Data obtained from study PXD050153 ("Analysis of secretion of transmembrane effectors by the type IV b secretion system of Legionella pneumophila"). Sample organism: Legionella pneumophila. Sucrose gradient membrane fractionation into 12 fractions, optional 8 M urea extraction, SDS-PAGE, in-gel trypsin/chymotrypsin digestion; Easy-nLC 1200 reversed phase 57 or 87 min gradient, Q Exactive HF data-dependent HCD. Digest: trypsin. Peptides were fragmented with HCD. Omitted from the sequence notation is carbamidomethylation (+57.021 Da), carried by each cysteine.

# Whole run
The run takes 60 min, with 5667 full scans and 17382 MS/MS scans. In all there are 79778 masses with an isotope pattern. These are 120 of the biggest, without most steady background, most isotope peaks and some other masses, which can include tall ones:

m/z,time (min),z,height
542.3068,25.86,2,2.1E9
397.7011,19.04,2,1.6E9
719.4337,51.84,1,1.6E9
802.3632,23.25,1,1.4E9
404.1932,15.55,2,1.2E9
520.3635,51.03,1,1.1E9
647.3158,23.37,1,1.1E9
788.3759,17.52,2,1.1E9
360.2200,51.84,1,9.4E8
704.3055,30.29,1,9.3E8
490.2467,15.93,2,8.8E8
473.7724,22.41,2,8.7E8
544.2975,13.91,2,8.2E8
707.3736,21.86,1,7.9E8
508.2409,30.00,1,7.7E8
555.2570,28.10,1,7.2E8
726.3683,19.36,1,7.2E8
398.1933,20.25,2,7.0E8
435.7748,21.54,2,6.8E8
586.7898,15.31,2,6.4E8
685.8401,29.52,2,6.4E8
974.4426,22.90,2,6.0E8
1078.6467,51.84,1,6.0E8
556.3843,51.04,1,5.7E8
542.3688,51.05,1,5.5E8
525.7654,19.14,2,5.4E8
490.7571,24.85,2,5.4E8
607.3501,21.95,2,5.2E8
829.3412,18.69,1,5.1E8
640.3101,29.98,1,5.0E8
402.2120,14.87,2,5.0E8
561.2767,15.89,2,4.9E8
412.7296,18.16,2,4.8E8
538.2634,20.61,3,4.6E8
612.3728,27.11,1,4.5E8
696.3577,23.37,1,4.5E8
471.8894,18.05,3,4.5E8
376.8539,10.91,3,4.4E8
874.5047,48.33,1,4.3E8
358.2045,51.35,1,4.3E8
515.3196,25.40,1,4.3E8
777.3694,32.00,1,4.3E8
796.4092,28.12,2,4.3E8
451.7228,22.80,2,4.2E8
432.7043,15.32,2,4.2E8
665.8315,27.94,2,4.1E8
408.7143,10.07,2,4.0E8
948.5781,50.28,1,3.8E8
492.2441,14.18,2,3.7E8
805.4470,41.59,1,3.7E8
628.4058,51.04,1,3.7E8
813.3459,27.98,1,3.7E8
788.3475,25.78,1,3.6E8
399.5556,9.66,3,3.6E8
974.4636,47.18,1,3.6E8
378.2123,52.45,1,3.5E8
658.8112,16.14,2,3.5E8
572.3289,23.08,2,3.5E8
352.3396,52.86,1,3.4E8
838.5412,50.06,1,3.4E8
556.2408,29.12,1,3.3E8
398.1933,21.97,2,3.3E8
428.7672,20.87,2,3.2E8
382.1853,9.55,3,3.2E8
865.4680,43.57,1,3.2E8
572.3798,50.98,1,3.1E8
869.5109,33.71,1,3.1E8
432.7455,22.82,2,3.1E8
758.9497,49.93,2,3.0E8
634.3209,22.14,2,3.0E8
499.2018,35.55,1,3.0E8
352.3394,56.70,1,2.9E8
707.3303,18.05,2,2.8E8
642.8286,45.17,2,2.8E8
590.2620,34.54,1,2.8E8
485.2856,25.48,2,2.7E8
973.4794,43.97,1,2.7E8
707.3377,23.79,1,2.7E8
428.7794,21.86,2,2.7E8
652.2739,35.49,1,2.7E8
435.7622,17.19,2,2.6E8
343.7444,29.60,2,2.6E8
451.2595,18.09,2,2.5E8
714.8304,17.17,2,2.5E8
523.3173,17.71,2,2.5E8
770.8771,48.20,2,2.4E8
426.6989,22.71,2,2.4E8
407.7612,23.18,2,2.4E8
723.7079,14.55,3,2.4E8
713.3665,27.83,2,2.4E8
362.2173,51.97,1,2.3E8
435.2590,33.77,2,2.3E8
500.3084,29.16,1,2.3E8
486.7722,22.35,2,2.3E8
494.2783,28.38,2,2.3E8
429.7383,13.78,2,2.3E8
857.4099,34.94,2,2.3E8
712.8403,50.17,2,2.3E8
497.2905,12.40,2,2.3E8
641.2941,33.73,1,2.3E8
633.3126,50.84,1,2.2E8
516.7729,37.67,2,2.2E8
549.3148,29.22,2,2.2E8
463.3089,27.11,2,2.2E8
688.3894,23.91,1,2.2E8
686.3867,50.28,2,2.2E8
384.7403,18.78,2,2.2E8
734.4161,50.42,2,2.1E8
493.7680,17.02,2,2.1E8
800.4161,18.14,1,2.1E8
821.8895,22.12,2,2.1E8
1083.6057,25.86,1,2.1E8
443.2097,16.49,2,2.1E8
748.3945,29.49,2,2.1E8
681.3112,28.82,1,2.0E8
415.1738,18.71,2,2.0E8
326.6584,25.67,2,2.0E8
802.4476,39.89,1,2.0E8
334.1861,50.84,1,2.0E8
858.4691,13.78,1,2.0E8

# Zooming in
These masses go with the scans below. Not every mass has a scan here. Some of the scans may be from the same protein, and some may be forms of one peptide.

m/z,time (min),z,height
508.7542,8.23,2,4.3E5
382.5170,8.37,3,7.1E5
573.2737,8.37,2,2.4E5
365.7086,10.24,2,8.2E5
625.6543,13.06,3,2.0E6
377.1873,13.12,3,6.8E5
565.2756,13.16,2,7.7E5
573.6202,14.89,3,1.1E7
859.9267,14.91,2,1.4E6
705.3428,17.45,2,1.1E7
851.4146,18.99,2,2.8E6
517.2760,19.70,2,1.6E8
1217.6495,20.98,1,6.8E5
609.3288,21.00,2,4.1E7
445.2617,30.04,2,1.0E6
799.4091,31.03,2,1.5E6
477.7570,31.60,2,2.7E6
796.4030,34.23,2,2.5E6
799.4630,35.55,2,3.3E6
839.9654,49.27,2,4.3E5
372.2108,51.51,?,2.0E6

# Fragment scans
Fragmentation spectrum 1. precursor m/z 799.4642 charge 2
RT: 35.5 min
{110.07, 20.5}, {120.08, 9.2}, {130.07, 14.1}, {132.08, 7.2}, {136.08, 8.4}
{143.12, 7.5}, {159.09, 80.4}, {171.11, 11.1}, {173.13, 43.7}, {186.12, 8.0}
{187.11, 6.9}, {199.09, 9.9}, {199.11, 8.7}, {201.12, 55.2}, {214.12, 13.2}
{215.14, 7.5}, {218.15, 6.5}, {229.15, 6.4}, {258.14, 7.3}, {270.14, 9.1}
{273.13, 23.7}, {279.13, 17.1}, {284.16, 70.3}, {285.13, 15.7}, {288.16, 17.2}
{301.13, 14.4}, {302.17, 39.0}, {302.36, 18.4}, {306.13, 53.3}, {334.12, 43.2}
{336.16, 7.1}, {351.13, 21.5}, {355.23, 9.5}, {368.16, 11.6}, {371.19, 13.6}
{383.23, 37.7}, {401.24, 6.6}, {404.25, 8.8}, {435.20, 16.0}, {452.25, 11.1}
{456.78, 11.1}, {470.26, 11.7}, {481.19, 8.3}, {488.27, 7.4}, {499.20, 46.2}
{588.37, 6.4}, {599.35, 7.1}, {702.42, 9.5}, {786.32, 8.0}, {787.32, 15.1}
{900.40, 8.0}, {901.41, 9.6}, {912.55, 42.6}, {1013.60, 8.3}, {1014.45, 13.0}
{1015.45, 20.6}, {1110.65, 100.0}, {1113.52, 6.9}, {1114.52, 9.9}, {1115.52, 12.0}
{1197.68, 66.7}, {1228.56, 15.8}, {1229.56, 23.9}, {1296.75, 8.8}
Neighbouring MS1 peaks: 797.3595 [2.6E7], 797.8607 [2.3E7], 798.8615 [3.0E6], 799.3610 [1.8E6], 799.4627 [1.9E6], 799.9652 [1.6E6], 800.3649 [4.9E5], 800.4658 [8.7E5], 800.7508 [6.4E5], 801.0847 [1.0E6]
Sequences that fit: {"SLTVSPTPINALSVAK": "99%"}
Protein: Membrane-associated HD superfamily hydrolase (JBJ86_11815, A0AAN5PI07)
Labelled peaks: 143.12 [internal VA-CO], 171.11 [internal VA], 173.13 [a2], 187.11 [internal VS], 199.11 [internal PT], 201.12 [b2], 215.14 [internal LT], 218.15 [y2], 258.14 [internal SVA], 270.14 [internal TVS-H2O], 284.16 [b3-H2O], 288.16 [internal TVS], 302.17 [b3], 383.23 [b4-H2O], 401.24 [b4], 404.25 [y4], 456.78 [y9++], 470.26 [b5-H2O], 488.27 [b5], 588.37 [y6], 599.35 [y12++], 702.42 [y7], 912.55 [y9], 1013.60 [y10], 1110.65 [y11], 1197.68 [y12], 1296.75 [y13]

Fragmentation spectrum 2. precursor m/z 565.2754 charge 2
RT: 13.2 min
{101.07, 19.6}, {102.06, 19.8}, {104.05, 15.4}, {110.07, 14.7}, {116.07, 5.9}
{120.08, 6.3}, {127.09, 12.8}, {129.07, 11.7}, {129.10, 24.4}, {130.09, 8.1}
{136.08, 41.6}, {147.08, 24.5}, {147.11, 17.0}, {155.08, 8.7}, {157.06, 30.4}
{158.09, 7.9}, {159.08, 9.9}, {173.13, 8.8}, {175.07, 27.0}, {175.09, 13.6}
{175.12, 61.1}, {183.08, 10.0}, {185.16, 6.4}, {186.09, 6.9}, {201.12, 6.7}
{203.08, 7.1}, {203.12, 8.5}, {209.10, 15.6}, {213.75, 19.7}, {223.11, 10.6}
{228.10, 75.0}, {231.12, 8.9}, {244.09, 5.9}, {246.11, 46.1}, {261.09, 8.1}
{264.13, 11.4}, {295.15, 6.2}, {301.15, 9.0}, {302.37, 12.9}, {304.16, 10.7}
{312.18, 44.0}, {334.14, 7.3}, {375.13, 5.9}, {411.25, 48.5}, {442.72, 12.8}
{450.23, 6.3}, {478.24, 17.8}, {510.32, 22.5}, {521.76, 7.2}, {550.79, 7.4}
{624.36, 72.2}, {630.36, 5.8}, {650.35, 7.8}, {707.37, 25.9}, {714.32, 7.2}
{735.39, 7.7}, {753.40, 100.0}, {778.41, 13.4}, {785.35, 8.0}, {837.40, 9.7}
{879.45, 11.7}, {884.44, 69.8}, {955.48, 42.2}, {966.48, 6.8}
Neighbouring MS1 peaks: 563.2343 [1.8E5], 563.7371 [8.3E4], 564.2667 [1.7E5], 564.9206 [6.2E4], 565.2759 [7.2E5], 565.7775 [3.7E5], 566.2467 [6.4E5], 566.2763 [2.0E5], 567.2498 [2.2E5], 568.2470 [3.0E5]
Sequences that fit: {"SSAMENVVHR": "99%"}
Protein: UDP-N-acetylmuramoyl-tripeptide--D-alanyl-D-alanine ligase (murF, A0AAN5PGV8)
Labelled peaks: 102.06 [Imm-E], 104.05 [Imm-M], 110.07 [Imm-H], 147.08 [a2], 157.06 [b2-H2O], 158.09 [y1-NH3], 159.08 [internal SA], 175.07 [b2], 175.09 [internal AM-CO], 175.12 [y1], 203.08 [internal AM], 228.10 [b3-H2O], 244.09 [internal EN], 246.11 [b3], 261.09 [internal ME], 295.15 [y2-NH3], 312.18 [y2], 375.13 [internal MEN], 411.25 [y3], 442.72 [y7++], 478.24 [y8++], 510.32 [y4], 521.76 [y9++], 624.36 [y5], 735.39 [y6-H2O], 753.40 [y6], 884.44 [y7], 955.48 [y8]

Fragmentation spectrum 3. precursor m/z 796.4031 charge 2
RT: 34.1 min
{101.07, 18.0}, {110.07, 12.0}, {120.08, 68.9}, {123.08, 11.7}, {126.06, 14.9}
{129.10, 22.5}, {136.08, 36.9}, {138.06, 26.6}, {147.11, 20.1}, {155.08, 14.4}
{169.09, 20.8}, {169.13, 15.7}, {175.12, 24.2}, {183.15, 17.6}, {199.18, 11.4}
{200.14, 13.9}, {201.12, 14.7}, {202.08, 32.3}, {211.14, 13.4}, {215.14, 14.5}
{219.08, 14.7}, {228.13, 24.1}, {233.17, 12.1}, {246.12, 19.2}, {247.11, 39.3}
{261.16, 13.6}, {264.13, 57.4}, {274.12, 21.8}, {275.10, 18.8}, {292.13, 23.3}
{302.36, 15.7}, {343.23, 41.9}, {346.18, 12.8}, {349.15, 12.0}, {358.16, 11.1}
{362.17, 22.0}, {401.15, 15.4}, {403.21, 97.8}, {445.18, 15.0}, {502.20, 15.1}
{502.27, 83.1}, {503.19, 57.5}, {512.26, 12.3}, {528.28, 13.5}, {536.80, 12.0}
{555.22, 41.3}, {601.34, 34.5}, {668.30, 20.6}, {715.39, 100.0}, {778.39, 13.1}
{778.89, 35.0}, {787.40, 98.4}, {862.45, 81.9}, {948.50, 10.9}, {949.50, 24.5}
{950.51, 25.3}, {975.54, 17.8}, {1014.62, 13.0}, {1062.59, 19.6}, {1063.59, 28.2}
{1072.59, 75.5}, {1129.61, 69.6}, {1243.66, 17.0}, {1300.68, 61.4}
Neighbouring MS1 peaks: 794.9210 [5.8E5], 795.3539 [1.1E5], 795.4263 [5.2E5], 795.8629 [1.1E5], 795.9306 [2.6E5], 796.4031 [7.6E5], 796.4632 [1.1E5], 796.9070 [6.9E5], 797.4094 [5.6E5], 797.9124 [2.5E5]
Sequences that fit: {"QYGNGPLFNVVGGNR": "99%"}
Protein: Membrane-associated HD superfamily hydrolase (JBJ86_11815, A0AAN5PI07)
Labelled peaks: 101.07 [a1], 120.08 [Imm-F], 136.08 [Imm-Y], 155.08 [internal GP], 175.12 [y1], 183.15 [internal PL-CO], 211.14 [internal PL], 233.17 [internal LF-CO], 261.16 [internal LF], 264.13 [a2], 274.12 [b2-H2O], 275.10 [b2-NH3], 292.13 [b2], 346.18 [y3], 349.15 [b3], 403.21 [y4], 445.18 [b4-H2O], 502.20 [b5-H2O], 502.27 [y5], 503.19 [b5-NH3], 536.80 [y10++], 601.34 [y6], 715.39 [y7], 787.40 [prec-H2O++], 862.45 [y8], 975.54 [y9], 1072.59 [y10], 1129.61 [y11], 1243.66 [y12], 1300.68 [y13]

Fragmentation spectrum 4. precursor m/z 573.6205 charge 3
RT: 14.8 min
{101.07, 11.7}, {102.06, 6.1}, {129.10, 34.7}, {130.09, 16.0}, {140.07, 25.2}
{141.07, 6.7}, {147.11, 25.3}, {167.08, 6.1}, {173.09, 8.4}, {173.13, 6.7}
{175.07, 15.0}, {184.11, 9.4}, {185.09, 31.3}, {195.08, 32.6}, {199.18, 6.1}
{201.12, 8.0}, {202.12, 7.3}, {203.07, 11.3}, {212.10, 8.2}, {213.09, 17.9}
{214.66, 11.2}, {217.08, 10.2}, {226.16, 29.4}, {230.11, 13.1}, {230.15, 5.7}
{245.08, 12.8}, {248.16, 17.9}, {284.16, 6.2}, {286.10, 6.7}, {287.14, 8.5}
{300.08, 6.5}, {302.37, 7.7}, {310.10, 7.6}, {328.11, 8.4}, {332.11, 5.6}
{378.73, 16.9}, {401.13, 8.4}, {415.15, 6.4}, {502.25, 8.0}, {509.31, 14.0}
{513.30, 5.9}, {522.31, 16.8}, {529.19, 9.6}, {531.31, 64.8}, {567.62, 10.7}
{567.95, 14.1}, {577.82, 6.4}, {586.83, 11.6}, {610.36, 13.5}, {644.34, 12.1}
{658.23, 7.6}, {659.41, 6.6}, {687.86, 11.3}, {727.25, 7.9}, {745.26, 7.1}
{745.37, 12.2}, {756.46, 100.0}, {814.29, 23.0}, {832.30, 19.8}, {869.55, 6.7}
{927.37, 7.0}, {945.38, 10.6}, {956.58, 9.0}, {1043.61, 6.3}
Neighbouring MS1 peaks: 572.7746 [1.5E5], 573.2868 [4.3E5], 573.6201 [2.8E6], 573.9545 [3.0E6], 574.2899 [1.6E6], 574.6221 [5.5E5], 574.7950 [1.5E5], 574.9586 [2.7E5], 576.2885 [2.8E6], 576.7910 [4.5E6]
Sequences that fit: {"QTDSDESSLPKPSVTK": "99%"}
Protein: Membrane-associated HD superfamily hydrolase (JBJ86_11815, A0AAN5PI07)
Labelled peaks: 101.07 [a1], 102.06 [Imm-E], 129.10 [y1-H2O], 130.09 [y1-NH3], 147.11 [y1], 167.08 [internal PS-H2O], 173.13 [internal SL-CO], 175.07 [internal SS], 185.09 [internal PS], 201.12 [internal SL], 202.12 [a2], 203.07 [internal DS], 212.10 [b2-H2O], 213.09 [b2-NH3], 217.08 [internal TD], 226.16 [internal PK], 230.11 [b2], 230.15 [y2-H2O], 245.08 [internal DE], 248.16 [y2], 284.16 [internal PSV], 328.11 [b3-NH3], 332.11 [internal SDE], 378.73 [y7++], 415.15 [b4-NH3], 509.31 [internal PKPSV], 513.30 [y5-H2O], 522.31 [y10++], 529.19 [b5-H2O], 531.31 [y5], 567.62 [prec-H2O+++], 567.95 [prec-H2O+++ M+1], 577.82 [y11-H2O++], 586.83 [y11++], 610.36 [internal PKPSVT], 644.34 [y12++], 658.23 [b6-H2O], 659.41 [y6], 687.86 [y13++], 745.26 [b7-H2O], 745.37 [y14++], 756.46 [y7], 832.30 [b8-H2O], 869.55 [y8], 945.38 [b9-H2O], 956.58 [y9], 1043.61 [y10]

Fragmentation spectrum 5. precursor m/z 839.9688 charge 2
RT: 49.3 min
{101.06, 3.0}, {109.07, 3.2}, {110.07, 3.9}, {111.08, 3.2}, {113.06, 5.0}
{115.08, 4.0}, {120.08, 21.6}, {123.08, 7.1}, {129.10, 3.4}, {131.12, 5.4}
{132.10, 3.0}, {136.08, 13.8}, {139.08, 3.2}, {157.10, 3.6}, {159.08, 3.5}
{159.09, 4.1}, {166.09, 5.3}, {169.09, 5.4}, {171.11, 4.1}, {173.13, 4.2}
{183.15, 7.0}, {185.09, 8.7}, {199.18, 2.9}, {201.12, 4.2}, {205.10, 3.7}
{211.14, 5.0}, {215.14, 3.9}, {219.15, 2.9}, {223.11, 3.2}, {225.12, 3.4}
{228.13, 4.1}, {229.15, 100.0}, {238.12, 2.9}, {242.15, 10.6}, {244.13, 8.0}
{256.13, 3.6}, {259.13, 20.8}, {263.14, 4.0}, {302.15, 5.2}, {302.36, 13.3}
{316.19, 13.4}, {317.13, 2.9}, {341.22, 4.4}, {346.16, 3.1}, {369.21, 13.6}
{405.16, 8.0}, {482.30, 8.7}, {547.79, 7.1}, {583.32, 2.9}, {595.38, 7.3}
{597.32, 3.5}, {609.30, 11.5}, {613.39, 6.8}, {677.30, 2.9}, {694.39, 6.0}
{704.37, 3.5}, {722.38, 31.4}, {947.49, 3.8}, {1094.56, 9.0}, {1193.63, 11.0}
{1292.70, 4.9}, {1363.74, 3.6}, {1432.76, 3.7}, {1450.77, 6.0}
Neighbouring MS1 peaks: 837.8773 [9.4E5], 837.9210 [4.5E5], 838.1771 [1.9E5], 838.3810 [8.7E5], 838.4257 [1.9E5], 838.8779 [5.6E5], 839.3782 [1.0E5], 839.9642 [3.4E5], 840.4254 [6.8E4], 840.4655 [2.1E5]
Sequences that fit: {"SIDGVHIPQFVVASPL": "90%"}
Protein: UDP-N-acetylmuramoyl-tripeptide--D-alanyl-D-alanine ligase (murF, A0AAN5PGV8)
Labelled peaks: 110.07 [Imm-H], 120.08 [Imm-F], 129.10 [internal GV-CO], 132.10 [y1], 157.10 [internal GV], 159.08 [internal AS], 171.11 [internal VA], 173.13 [a2], 185.09 [internal SP], 201.12 [b2], 211.14 [y2-H2O], 229.15 [y2], 238.12 [internal ASP-H2O], 256.13 [internal ASP], 316.19 [y3], 369.21 [y4-H2O], 547.79 [b10++], 597.32 [b11++], 609.30 [b6], 694.39 [a7], 704.37 [b7-H2O], 722.38 [b7], 947.49 [b9], 1094.56 [b10], 1193.63 [b11], 1292.70 [b12], 1363.74 [b13], 1432.76 [b14-H2O], 1450.77 [b14]

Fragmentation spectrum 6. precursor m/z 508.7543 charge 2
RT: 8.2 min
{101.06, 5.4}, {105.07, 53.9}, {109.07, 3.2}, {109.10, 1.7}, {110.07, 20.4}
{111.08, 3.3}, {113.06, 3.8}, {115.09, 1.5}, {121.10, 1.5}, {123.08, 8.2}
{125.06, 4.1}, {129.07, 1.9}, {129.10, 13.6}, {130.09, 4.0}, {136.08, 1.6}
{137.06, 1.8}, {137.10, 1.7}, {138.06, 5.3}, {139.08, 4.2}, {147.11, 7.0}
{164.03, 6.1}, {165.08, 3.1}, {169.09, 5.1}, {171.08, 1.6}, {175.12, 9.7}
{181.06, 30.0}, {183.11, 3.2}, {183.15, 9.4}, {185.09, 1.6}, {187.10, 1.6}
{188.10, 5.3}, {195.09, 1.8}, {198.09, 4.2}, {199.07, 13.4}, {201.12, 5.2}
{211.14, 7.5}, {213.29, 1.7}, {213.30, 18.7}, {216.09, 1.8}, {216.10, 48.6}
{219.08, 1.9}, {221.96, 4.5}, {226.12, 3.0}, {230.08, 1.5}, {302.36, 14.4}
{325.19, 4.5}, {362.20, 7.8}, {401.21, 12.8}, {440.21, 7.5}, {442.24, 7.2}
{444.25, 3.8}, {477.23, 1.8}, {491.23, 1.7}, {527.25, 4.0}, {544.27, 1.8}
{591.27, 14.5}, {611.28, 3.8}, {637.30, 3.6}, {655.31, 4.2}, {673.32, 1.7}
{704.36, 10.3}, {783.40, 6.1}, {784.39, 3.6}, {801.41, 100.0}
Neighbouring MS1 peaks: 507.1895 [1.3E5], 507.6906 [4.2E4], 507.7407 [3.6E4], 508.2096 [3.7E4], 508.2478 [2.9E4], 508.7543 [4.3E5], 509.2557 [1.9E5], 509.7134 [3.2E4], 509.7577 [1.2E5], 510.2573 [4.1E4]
Sequences that fit: {"SQPLNDSQK": "99%"}
Protein: Membrane-associated HD superfamily hydrolase (JBJ86_11815, A0AAN5PI07)
Labelled peaks: 129.10 [y1-H2O], 130.09 [y1-NH3], 147.11 [y1], 183.15 [internal PL-CO], 188.10 [a2], 198.09 [b2-H2O], 199.07 [b2-NH3], 211.14 [internal PL], 216.10 [b2], 226.12 [internal QP], 230.08 [internal ND], 325.19 [internal PLN], 362.20 [y3], 401.21 [y7++], 440.21 [internal PLND], 477.23 [y4], 527.25 [internal PLNDS], 591.27 [y5], 637.30 [b6-H2O], 655.31 [b6], 704.36 [y6], 783.40 [y7-H2O], 784.39 [y7-NH3], 801.41 [y7]

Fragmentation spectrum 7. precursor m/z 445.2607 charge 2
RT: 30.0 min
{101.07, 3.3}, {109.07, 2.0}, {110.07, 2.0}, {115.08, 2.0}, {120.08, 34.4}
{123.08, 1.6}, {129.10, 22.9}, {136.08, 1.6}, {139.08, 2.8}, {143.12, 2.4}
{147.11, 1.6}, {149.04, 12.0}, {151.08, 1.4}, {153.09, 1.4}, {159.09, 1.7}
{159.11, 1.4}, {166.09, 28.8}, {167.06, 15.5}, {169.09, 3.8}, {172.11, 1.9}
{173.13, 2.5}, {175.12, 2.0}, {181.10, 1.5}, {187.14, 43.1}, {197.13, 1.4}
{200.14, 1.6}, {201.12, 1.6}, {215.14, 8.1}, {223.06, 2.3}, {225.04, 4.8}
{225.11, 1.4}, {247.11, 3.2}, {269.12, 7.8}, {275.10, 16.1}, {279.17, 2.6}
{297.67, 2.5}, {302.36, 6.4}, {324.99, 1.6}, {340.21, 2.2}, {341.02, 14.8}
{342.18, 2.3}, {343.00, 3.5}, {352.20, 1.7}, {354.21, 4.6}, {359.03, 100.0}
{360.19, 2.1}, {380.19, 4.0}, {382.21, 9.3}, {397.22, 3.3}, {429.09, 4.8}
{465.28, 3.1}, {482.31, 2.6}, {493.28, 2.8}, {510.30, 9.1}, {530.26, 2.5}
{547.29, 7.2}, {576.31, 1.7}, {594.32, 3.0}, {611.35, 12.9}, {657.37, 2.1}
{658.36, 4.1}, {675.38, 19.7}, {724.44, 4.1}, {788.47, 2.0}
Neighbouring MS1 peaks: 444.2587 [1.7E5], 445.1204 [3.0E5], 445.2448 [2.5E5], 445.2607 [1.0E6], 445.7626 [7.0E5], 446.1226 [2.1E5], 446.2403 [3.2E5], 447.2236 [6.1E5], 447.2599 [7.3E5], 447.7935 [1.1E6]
Sequences that fit: {"TLKPGNLF": "99%"}
Protein: UDP-N-acetylmuramoyl-tripeptide--D-alanyl-D-alanine ligase (murF, A0AAN5PGV8)
Labelled peaks: 120.08 [Imm-F], 166.09 [y1], 187.14 [a2], 197.13 [b2-H2O], 215.14 [b2], 269.12 [internal PGN], 279.17 [y2], 297.67 [b6-NH3++], 382.21 [internal PGNL], 397.22 [internal KPGN], 530.26 [y5-NH3], 547.29 [y5], 594.32 [b6-NH3], 611.35 [b6], 658.36 [y6-NH3], 675.38 [y6], 724.44 [b7], 788.47 [y7]

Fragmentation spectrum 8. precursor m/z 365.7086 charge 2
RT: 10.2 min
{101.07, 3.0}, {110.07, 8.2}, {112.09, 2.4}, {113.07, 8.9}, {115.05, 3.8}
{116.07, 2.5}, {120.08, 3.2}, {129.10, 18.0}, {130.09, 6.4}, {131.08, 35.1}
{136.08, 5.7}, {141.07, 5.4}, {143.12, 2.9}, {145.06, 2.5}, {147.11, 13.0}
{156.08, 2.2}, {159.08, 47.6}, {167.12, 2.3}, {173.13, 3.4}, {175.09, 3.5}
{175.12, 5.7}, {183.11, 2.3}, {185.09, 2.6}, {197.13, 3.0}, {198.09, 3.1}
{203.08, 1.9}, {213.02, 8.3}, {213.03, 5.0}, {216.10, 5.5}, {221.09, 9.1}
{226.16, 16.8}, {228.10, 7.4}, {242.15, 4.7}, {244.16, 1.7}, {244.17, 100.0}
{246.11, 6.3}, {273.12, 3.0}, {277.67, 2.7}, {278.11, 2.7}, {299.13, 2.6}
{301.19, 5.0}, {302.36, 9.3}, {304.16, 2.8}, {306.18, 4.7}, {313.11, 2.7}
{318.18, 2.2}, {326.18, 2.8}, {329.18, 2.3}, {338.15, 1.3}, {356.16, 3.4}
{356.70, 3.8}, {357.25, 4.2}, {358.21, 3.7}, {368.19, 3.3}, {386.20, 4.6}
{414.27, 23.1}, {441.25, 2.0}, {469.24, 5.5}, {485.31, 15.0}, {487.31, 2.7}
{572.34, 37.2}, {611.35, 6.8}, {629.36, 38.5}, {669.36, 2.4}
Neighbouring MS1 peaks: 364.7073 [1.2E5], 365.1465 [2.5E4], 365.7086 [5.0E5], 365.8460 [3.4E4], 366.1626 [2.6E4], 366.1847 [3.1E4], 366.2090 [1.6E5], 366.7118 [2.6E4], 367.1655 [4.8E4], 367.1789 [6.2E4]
Sequences that fit: {"TGSAGLPK": "99%"}
Protein: Membrane-associated HD superfamily hydrolase (JBJ86_11815, A0AAN5PI07)
Labelled peaks: 129.10 [y1-H2O], 130.09 [y1-NH3], 131.08 [a2], 141.07 [b2-H2O], 145.06 [internal GS], 147.11 [y1], 159.08 [b2], 198.09 [internal GSA-H2O], 216.10 [internal GSA], 226.16 [y2-H2O], 228.10 [b3-H2O], 242.15 [internal AGL], 244.17 [y2], 246.11 [b3], 273.12 [internal GSAG], 277.67 [y6-H2O++], 299.13 [b4-H2O], 306.18 [y7-H2O++], 329.18 [internal SAGL], 356.16 [b5-H2O], 356.70 [prec-H2O++], 357.25 [y3], 414.27 [y4], 469.24 [b6-H2O], 485.31 [y5], 572.34 [y6], 611.35 [y7-H2O], 629.36 [y7]

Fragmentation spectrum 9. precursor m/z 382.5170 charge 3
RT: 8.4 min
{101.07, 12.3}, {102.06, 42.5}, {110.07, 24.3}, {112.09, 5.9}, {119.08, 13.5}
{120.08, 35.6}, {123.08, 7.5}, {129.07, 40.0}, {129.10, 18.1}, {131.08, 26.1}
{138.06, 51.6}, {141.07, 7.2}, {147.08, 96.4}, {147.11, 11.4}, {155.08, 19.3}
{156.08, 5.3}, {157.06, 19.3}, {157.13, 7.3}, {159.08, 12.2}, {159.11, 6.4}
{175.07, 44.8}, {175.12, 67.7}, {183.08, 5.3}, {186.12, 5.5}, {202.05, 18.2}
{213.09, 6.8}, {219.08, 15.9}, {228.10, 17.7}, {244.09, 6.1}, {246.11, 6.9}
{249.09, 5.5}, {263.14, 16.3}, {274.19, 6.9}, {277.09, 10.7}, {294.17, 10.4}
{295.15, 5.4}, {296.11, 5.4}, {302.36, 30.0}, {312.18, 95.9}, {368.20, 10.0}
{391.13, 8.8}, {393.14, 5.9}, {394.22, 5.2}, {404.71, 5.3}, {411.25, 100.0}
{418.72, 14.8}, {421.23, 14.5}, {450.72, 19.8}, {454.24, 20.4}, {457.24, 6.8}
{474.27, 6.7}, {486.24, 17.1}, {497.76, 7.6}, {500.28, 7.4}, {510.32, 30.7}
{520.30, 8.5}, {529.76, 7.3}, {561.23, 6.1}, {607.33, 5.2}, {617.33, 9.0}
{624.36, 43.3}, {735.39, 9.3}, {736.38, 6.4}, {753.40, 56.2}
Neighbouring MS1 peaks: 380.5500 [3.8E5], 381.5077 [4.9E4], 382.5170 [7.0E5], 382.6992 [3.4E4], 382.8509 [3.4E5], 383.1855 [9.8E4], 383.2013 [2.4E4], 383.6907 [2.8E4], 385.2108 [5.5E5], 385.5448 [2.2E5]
Against scan 2, this peptide measures about 15.99 Da heavier. Recurring here: scan 2's b2, b3, y1, y2, y3, y4, y5 and y6. Moved by the same mass, divided by the ion's charge: scan 2's y7++ to 450.72, y8++ to 486.24, y9++ to 529.76.
Sequences that fit: {"SSAM[Oxidation]ENVVHR": "99%"}
Protein: UDP-N-acetylmuramoyl-tripeptide--D-alanyl-D-alanine ligase (murF, A0AAN5PGV8)
Labelled peaks: 102.06 [Imm-E], 110.07 [Imm-H], 112.09 [Imm-R-NH3], 131.08 [internal SA-CO], 141.07 [internal SA-H2O], 147.08 [a2], 157.06 [b2-H2O], 159.08 [internal SA], 175.07 [b2], 175.12 [y1], 219.08 [internal AM[Oxidation]], 228.10 [b3-H2O], 244.09 [internal EN], 246.11 [b3], 249.09 [internal M[Oxidation]E-CO], 277.09 [internal M[Oxidation]E], 294.17 [y2-H2O], 295.15 [y2-NH3], 312.18 [y2], 368.20 [y6-H2O++], 391.13 [internal M[Oxidation]EN], 393.14 [b4], 394.22 [y3-NH3], 411.25 [y3], 418.72 [y7-CH4SO++], 450.72 [y7++], 454.24 [y8-CH4SO++], 486.24 [y8++], 497.76 [y9-CH4SO++], 510.32 [y4], 529.76 [y9++], 607.33 [y5-NH3], 624.36 [y5], 735.39 [y6-H2O], 736.38 [y6-NH3], 753.40 [y6]

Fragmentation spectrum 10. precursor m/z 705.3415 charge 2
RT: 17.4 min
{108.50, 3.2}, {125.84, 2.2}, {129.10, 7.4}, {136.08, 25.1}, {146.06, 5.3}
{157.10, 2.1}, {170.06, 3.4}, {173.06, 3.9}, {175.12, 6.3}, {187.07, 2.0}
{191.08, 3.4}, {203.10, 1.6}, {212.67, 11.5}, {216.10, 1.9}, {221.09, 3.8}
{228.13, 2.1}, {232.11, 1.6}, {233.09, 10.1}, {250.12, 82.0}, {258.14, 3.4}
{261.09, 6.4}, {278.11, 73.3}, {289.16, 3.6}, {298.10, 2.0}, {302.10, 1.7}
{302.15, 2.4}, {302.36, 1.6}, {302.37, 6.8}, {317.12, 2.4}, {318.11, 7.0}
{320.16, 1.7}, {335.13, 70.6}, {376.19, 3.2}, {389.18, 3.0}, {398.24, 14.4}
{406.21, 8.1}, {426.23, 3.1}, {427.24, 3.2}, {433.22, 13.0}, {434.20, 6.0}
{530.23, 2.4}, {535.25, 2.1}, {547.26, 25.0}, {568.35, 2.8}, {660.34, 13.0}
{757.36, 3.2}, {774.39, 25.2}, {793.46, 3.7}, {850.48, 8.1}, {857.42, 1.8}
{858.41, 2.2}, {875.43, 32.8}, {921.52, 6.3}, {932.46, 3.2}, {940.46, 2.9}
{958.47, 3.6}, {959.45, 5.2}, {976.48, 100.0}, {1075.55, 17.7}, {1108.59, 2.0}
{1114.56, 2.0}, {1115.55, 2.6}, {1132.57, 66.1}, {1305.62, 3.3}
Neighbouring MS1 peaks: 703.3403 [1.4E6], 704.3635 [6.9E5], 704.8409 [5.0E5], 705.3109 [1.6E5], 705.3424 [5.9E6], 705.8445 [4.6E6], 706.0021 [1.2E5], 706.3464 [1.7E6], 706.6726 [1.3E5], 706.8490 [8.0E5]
Sequences that fit: {"NYGVTTNLNGSNR": "99%"}
Protein: Membrane-associated HD superfamily hydrolase (JBJ86_11815, A0AAN5PI07)
Labelled peaks: 129.10 [internal GV-CO], 136.08 [Imm-Y], 157.10 [internal GV], 175.12 [y1], 203.10 [internal TT], 216.10 [internal TN], 221.09 [internal YG], 228.13 [internal NL], 250.12 [a2], 258.14 [internal GVT], 261.09 [b2-NH3], 278.11 [b2], 289.16 [y2], 317.12 [b3-H2O], 318.11 [b3-NH3], 320.16 [internal YGV], 335.13 [b3], 376.19 [y3], 406.21 [a4], 433.22 [y4], 434.20 [b4], 530.23 [y5-NH3], 535.25 [b5], 547.26 [y5], 660.34 [y6], 757.36 [y7-NH3], 774.39 [y7], 857.42 [y8-H2O], 858.41 [y8-NH3], 875.43 [y8], 958.47 [y9-H2O], 959.45 [b9-H2O], 976.48 [y9], 1075.55 [y10], 1114.56 [y11-H2O], 1115.55 [y11-NH3], 1132.57 [y11]
Probable second peptide in the scan: GDQGEAGPQGLPGPK (2+), giving 173.06 [b2], 398.24 [y4], 568.35 [y6], 793.46 [y8], 850.48 [y9], 921.52 [y10]

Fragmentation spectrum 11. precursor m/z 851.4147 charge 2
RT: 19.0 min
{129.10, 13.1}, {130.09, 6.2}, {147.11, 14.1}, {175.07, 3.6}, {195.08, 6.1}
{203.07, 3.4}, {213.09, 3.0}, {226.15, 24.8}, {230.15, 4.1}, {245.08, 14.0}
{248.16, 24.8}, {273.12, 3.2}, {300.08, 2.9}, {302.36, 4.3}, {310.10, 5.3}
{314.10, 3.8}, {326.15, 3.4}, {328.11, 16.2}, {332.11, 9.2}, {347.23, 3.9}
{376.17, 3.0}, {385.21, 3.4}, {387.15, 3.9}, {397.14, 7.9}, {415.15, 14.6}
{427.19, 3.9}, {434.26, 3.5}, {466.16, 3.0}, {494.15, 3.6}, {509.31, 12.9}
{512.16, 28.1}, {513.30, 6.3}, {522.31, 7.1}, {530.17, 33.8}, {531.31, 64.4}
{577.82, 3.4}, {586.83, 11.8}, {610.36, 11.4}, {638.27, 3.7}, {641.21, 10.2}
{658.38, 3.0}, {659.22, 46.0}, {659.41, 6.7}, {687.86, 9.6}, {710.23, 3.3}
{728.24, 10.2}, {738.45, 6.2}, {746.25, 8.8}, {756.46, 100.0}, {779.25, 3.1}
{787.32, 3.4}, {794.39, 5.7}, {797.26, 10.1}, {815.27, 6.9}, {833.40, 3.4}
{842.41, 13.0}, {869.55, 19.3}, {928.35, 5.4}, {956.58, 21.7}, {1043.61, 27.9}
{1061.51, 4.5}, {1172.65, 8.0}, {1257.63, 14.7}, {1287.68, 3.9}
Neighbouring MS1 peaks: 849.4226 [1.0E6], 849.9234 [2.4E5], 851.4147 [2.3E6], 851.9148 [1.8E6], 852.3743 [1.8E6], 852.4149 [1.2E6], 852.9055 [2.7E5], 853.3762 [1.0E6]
Relative to scan 4, the neutral mass is about 17.02 Da lighter. Shared peaks include that scan's y6, y7, y8, y9, y10, y10++, y11++ and y13++. Moved by the same mass: scan 4's b2 to 213.09.
Sequences that fit: {"[Gln->pyro-Glu]-QTDSDESSLPKPSVTK": "99%"}
Protein: Membrane-associated HD superfamily hydrolase (JBJ86_11815, A0AAN5PI07)
Labelled peaks: 129.10 [y1-H2O], 130.09 [y1-NH3], 147.11 [y1], 175.07 [internal SS], 195.08 [b2-H2O], 203.07 [internal DS], 213.09 [b2], 226.15 [internal PK], 230.15 [y2-H2O], 245.08 [internal DE], 248.16 [y2], 310.10 [b3-H2O], 314.10 [internal SDE-H2O], 328.11 [b3], 332.11 [internal SDE], 347.23 [y3], 385.21 [internal SSLP], 387.15 [a4], 397.14 [b4-H2O], 415.15 [b4], 434.26 [y4], 509.31 [internal PKPSV], 512.16 [b5-H2O], 513.30 [y5-H2O], 522.31 [y10++], 530.17 [b5], 531.31 [y5], 577.82 [y11-H2O++], 586.83 [y11++], 610.36 [internal PKPSVT], 641.21 [b6-H2O], 659.22 [b6], 659.41 [y6], 687.86 [y13++], 728.24 [b7-H2O], 738.45 [y7-H2O], 746.25 [b7], 756.46 [y7], 815.27 [b8-H2O], 842.41 [prec-H2O++], 869.55 [y8], 928.35 [b9-H2O], 956.58 [y9], 1043.61 [y10], 1172.65 [y11], 1287.68 [y12]

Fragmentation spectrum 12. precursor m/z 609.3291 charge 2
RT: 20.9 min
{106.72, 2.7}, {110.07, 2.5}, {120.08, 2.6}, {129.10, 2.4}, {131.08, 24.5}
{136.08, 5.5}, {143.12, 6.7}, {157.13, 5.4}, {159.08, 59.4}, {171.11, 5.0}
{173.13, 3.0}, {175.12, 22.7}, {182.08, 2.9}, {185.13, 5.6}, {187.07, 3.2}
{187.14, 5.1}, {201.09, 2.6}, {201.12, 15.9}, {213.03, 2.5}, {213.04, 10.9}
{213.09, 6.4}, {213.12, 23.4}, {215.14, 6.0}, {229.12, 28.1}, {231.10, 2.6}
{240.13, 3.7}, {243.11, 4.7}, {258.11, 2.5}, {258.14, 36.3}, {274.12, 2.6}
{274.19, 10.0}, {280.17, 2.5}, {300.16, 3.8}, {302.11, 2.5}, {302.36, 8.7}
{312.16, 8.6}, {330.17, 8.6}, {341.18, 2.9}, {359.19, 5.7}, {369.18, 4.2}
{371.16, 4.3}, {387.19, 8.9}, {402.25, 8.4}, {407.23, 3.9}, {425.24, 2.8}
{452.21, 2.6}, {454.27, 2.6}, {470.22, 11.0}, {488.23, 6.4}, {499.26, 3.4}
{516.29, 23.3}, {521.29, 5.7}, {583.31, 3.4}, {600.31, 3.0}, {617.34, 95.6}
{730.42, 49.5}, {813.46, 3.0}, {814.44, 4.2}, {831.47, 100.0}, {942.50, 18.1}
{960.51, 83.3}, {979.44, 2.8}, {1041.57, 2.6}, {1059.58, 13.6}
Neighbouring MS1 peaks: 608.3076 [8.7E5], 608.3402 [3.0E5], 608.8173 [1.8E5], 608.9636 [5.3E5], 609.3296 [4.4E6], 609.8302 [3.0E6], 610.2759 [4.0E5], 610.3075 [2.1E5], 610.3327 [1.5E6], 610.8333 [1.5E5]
Sequences that fit: {"SAVETITNQVR": "99%"}
Protein: Membrane-associated HD superfamily hydrolase (JBJ86_11815, A0AAN5PI07)
Labelled peaks: 131.08 [a2], 143.12 [internal AV-CO], 159.08 [b2], 171.11 [internal AV], 175.12 [y1], 187.14 [internal TI-CO], 201.12 [internal VE-CO], 213.09 [internal ET-H2O], 215.14 [internal TI], 229.12 [internal VE], 231.10 [internal ET], 240.13 [b3-H2O], 243.11 [internal NQ], 258.14 [b3], 274.19 [y2], 300.16 [internal AVE], 312.16 [internal VET-H2O], 330.17 [internal VET], 359.19 [a4], 369.18 [b4-H2O], 387.19 [b4], 402.25 [y3], 407.23 [y7-H2O++], 470.22 [b5-H2O], 488.23 [b5], 499.26 [y4-NH3], 516.29 [y4], 521.29 [y9-H2O++], 583.31 [b6-H2O], 617.34 [y5], 730.42 [y6], 813.46 [y7-H2O], 814.44 [y7-NH3], 831.47 [y7], 942.50 [y8-H2O], 960.51 [y8], 1041.57 [y9-H2O], 1059.58 [y9]

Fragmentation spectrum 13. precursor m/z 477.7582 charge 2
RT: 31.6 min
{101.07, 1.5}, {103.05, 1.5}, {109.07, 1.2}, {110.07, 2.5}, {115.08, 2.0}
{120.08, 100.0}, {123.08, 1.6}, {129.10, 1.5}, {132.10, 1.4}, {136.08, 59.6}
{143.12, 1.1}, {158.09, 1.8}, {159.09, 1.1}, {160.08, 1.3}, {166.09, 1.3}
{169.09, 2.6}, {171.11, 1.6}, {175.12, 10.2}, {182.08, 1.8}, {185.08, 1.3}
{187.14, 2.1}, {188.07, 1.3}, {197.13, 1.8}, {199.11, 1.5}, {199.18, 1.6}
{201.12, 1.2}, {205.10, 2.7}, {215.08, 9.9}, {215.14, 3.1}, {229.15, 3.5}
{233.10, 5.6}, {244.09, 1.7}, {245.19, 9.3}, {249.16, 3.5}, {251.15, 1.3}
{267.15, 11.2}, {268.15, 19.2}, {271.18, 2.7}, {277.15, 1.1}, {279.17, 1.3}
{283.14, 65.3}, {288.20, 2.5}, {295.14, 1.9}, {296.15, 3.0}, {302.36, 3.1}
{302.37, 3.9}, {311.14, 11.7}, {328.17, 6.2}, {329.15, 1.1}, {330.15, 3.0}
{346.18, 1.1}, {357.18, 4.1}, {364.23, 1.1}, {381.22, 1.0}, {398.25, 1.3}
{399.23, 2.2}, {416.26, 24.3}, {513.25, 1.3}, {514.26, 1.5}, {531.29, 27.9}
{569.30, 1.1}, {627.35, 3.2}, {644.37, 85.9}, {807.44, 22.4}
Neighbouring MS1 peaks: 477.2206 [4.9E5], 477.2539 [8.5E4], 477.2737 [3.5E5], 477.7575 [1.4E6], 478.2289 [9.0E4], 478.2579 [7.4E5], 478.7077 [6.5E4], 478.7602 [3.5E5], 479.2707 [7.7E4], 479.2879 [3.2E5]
Sequences that fit: {"FYLDQLR": "99%"}
Protein: Membrane-associated HD superfamily hydrolase (JBJ86_11815, A0AAN5PI07)
Labelled peaks: 101.07 [Imm-Q], 120.08 [Imm-F], 136.08 [Imm-Y], 158.09 [y1-NH3], 175.12 [y1], 244.09 [internal DQ], 249.16 [internal YL-CO], 271.18 [y2-NH3], 277.15 [internal YL], 283.14 [a2], 288.20 [y2], 311.14 [b2], 357.18 [internal LDQ], 398.25 [y3-H2O], 399.23 [y3-NH3], 416.26 [y3], 514.26 [y4-NH3], 531.29 [y4], 627.35 [y5-NH3], 644.37 [y5], 807.44 [y6]

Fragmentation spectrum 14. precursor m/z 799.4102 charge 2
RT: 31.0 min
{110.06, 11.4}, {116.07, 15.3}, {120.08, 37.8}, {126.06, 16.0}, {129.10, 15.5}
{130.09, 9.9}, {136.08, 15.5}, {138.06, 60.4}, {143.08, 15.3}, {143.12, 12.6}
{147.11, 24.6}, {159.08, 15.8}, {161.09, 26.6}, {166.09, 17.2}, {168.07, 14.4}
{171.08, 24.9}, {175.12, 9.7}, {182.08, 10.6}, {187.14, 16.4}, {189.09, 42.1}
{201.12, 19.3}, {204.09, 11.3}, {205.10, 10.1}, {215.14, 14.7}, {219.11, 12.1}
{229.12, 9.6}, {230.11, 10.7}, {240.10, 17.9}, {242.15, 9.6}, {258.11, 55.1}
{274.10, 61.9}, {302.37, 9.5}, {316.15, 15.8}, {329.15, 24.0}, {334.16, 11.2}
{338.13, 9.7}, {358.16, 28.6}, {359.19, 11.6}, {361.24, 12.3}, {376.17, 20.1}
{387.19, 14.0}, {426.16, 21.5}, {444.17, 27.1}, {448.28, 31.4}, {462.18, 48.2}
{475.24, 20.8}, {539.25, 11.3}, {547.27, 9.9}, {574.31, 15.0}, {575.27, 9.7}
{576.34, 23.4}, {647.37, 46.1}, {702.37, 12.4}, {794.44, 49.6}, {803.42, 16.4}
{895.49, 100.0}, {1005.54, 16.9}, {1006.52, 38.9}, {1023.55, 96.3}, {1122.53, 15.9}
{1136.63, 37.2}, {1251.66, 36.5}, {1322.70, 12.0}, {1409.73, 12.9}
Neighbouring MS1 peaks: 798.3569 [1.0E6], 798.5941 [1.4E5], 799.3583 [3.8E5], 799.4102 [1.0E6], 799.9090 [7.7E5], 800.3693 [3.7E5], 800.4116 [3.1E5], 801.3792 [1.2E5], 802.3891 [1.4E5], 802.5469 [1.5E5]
Sequences that fit: {"STSADIQTFAQSTIK": "99%"}
Protein: Membrane-associated HD superfamily hydrolase (JBJ86_11815, A0AAN5PI07)
Labelled peaks: 120.08 [Imm-F], 129.10 [y1-H2O], 130.09 [y1-NH3], 147.11 [y1], 159.08 [internal SA], 161.09 [a2], 171.08 [b2-H2O], 187.14 [internal TI-CO], 189.09 [b2], 201.12 [internal DI-CO], 215.14 [internal TI], 219.11 [internal FA], 229.12 [internal DI], 230.11 [internal QT], 242.15 [internal IQ], 258.11 [b3-H2O], 274.10 [internal SAD], 329.15 [b4-H2O], 361.24 [y3], 387.19 [internal SADI], 444.17 [b5-H2O], 448.28 [y4], 462.18 [b5], 547.27 [a6], 575.27 [b6], 576.34 [y5], 647.37 [y6], 794.44 [y7], 895.49 [y8], 1005.54 [y9-H2O], 1006.52 [y9-NH3], 1023.55 [y9], 1136.63 [y10], 1251.66 [y11], 1322.70 [y12], 1409.73 [y13]

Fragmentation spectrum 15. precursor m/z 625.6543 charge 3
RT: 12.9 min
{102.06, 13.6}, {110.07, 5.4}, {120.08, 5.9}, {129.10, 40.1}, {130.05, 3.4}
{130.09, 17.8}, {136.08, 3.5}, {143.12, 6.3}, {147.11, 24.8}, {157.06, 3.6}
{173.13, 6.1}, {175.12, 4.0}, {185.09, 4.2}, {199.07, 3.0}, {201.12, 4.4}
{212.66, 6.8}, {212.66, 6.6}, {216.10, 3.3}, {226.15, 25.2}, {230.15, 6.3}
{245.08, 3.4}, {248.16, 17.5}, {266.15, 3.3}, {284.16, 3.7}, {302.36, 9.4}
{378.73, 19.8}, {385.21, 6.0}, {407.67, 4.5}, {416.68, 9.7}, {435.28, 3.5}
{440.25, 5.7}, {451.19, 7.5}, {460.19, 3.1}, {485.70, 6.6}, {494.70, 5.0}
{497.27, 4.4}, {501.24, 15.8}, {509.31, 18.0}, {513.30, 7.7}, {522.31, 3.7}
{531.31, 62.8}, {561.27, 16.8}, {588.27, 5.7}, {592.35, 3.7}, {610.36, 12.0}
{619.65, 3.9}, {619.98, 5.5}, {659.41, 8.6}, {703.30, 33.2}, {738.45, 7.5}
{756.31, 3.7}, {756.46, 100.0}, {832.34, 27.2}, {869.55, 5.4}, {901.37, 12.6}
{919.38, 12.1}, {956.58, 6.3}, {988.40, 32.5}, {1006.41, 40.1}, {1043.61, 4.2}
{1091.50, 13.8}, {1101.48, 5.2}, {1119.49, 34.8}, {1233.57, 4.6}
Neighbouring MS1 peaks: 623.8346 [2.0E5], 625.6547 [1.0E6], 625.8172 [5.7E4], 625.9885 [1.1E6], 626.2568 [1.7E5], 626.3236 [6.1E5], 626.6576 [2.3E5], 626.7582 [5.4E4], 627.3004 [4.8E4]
Against scan 4, this peptide measures about 156.10 Da heavier. Shared peaks include scan 4's y5, y6, y7, y7++, y8, y9, y10 and y10++.
Sequences that fit: {"RQTDSDESSLPKPSVTK": "99%"}
Protein: Membrane-associated HD superfamily hydrolase (JBJ86_11815, A0AAN5PI07)
Labelled peaks: 102.06 [Imm-E], 129.10 [y1-H2O], 130.09 [y1-NH3], 147.11 [y1], 173.13 [internal SL-CO], 185.09 [internal PS], 201.12 [internal SL], 226.15 [internal PK], 230.15 [y2-H2O], 245.08 [internal DE], 248.16 [y2], 266.15 [internal PSV-H2O], 284.16 [internal PSV], 378.73 [y7++], 385.21 [internal SSLP], 407.67 [b7-H2O++], 416.68 [b7++], 435.28 [y8++], 451.19 [b8-H2O++], 460.19 [b8++], 494.70 [b9-H2O++], 501.24 [b4], 509.31 [internal PKPSV], 513.30 [y5-H2O], 522.31 [y10++], 531.31 [y5], 588.27 [b5], 610.36 [internal PKPSVT], 619.65 [prec-H2O+++], 619.98 [prec-NH3+++], 659.41 [y6], 703.30 [b6], 738.45 [y7-H2O], 756.46 [y7], 832.34 [b7], 869.55 [y8], 901.37 [b8-H2O], 919.38 [b8], 956.58 [y9], 988.40 [b9-H2O], 1006.41 [b9], 1043.61 [y10], 1091.50 [a10], 1101.48 [b10-H2O], 1119.49 [b10]

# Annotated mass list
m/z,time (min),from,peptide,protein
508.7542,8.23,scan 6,SQPLNDSQK,Membrane-associated HD superfamily hydrolase (A0AAN5PI07)
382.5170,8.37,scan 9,SSAM[Oxidation]ENVVHR,murF
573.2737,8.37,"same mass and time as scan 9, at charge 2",SSAM[Oxidation]ENVVHR,murF
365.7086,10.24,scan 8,TGSAGLPK,Membrane-associated HD superfamily hydrolase (A0AAN5PI07)
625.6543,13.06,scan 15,RQTDSDESSLPKPSVTK,Membrane-associated HD superfamily hydrolase (A0AAN5PI07)
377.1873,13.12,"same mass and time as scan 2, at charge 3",SSAMENVVHR,murF
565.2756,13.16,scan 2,SSAMENVVHR,murF
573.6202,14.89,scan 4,QTDSDESSLPKPSVTK,Membrane-associated HD superfamily hydrolase (A0AAN5PI07)
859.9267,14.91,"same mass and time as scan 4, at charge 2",QTDSDESSLPKPSVTK,Membrane-associated HD superfamily hydrolase (A0AAN5PI07)
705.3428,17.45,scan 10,NYGVTTNLNGSNR,Membrane-associated HD superfamily hydrolase (A0AAN5PI07)
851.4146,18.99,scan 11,[Gln->pyro-Glu]-QTDSDESSLPKPSVTK,Membrane-associated HD superfamily hydrolase (A0AAN5PI07)
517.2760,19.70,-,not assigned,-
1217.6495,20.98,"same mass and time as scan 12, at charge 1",SAVETITNQVR,Membrane-associated HD superfamily hydrolase (A0AAN5PI07)
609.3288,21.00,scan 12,SAVETITNQVR,Membrane-associated HD superfamily hydrolase (A0AAN5PI07)
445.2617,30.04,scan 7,TLKPGNLF,murF
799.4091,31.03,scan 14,STSADIQTFAQSTIK,Membrane-associated HD superfamily hydrolase (A0AAN5PI07)
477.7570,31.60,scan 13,FYLDQLR,Membrane-associated HD superfamily hydrolase (A0AAN5PI07)
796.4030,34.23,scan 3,QYGNGPLFNVVGGNR,Membrane-associated HD superfamily hydrolase (A0AAN5PI07)
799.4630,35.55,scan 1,SLTVSPTPINALSVAK,Membrane-associated HD superfamily hydrolase (A0AAN5PI07)
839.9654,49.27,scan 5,SIDGVHIPQFVVASPL,murF
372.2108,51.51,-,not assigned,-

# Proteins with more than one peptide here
- Scans 1, 3, 4, 6, 8, 10, 11, 12, 13, 14 and 15: 10 peptides of Membrane-associated HD superfamily hydrolase (JBJ86_11815, A0AAN5PI07). These scans cover residues 83-95, 117-168, 240-247, 253-267, 271-286 and 372-378 of its 507 residues.
- Scans 2, 5, 7 and 9: 3 peptides of UDP-N-acetylmuramoyl-tripeptide--D-alanyl-D-alanine ligase (murF, A0AAN5PGV8). These scans cover residues 45-52, 82-97 and 446-455 of its 461 residues.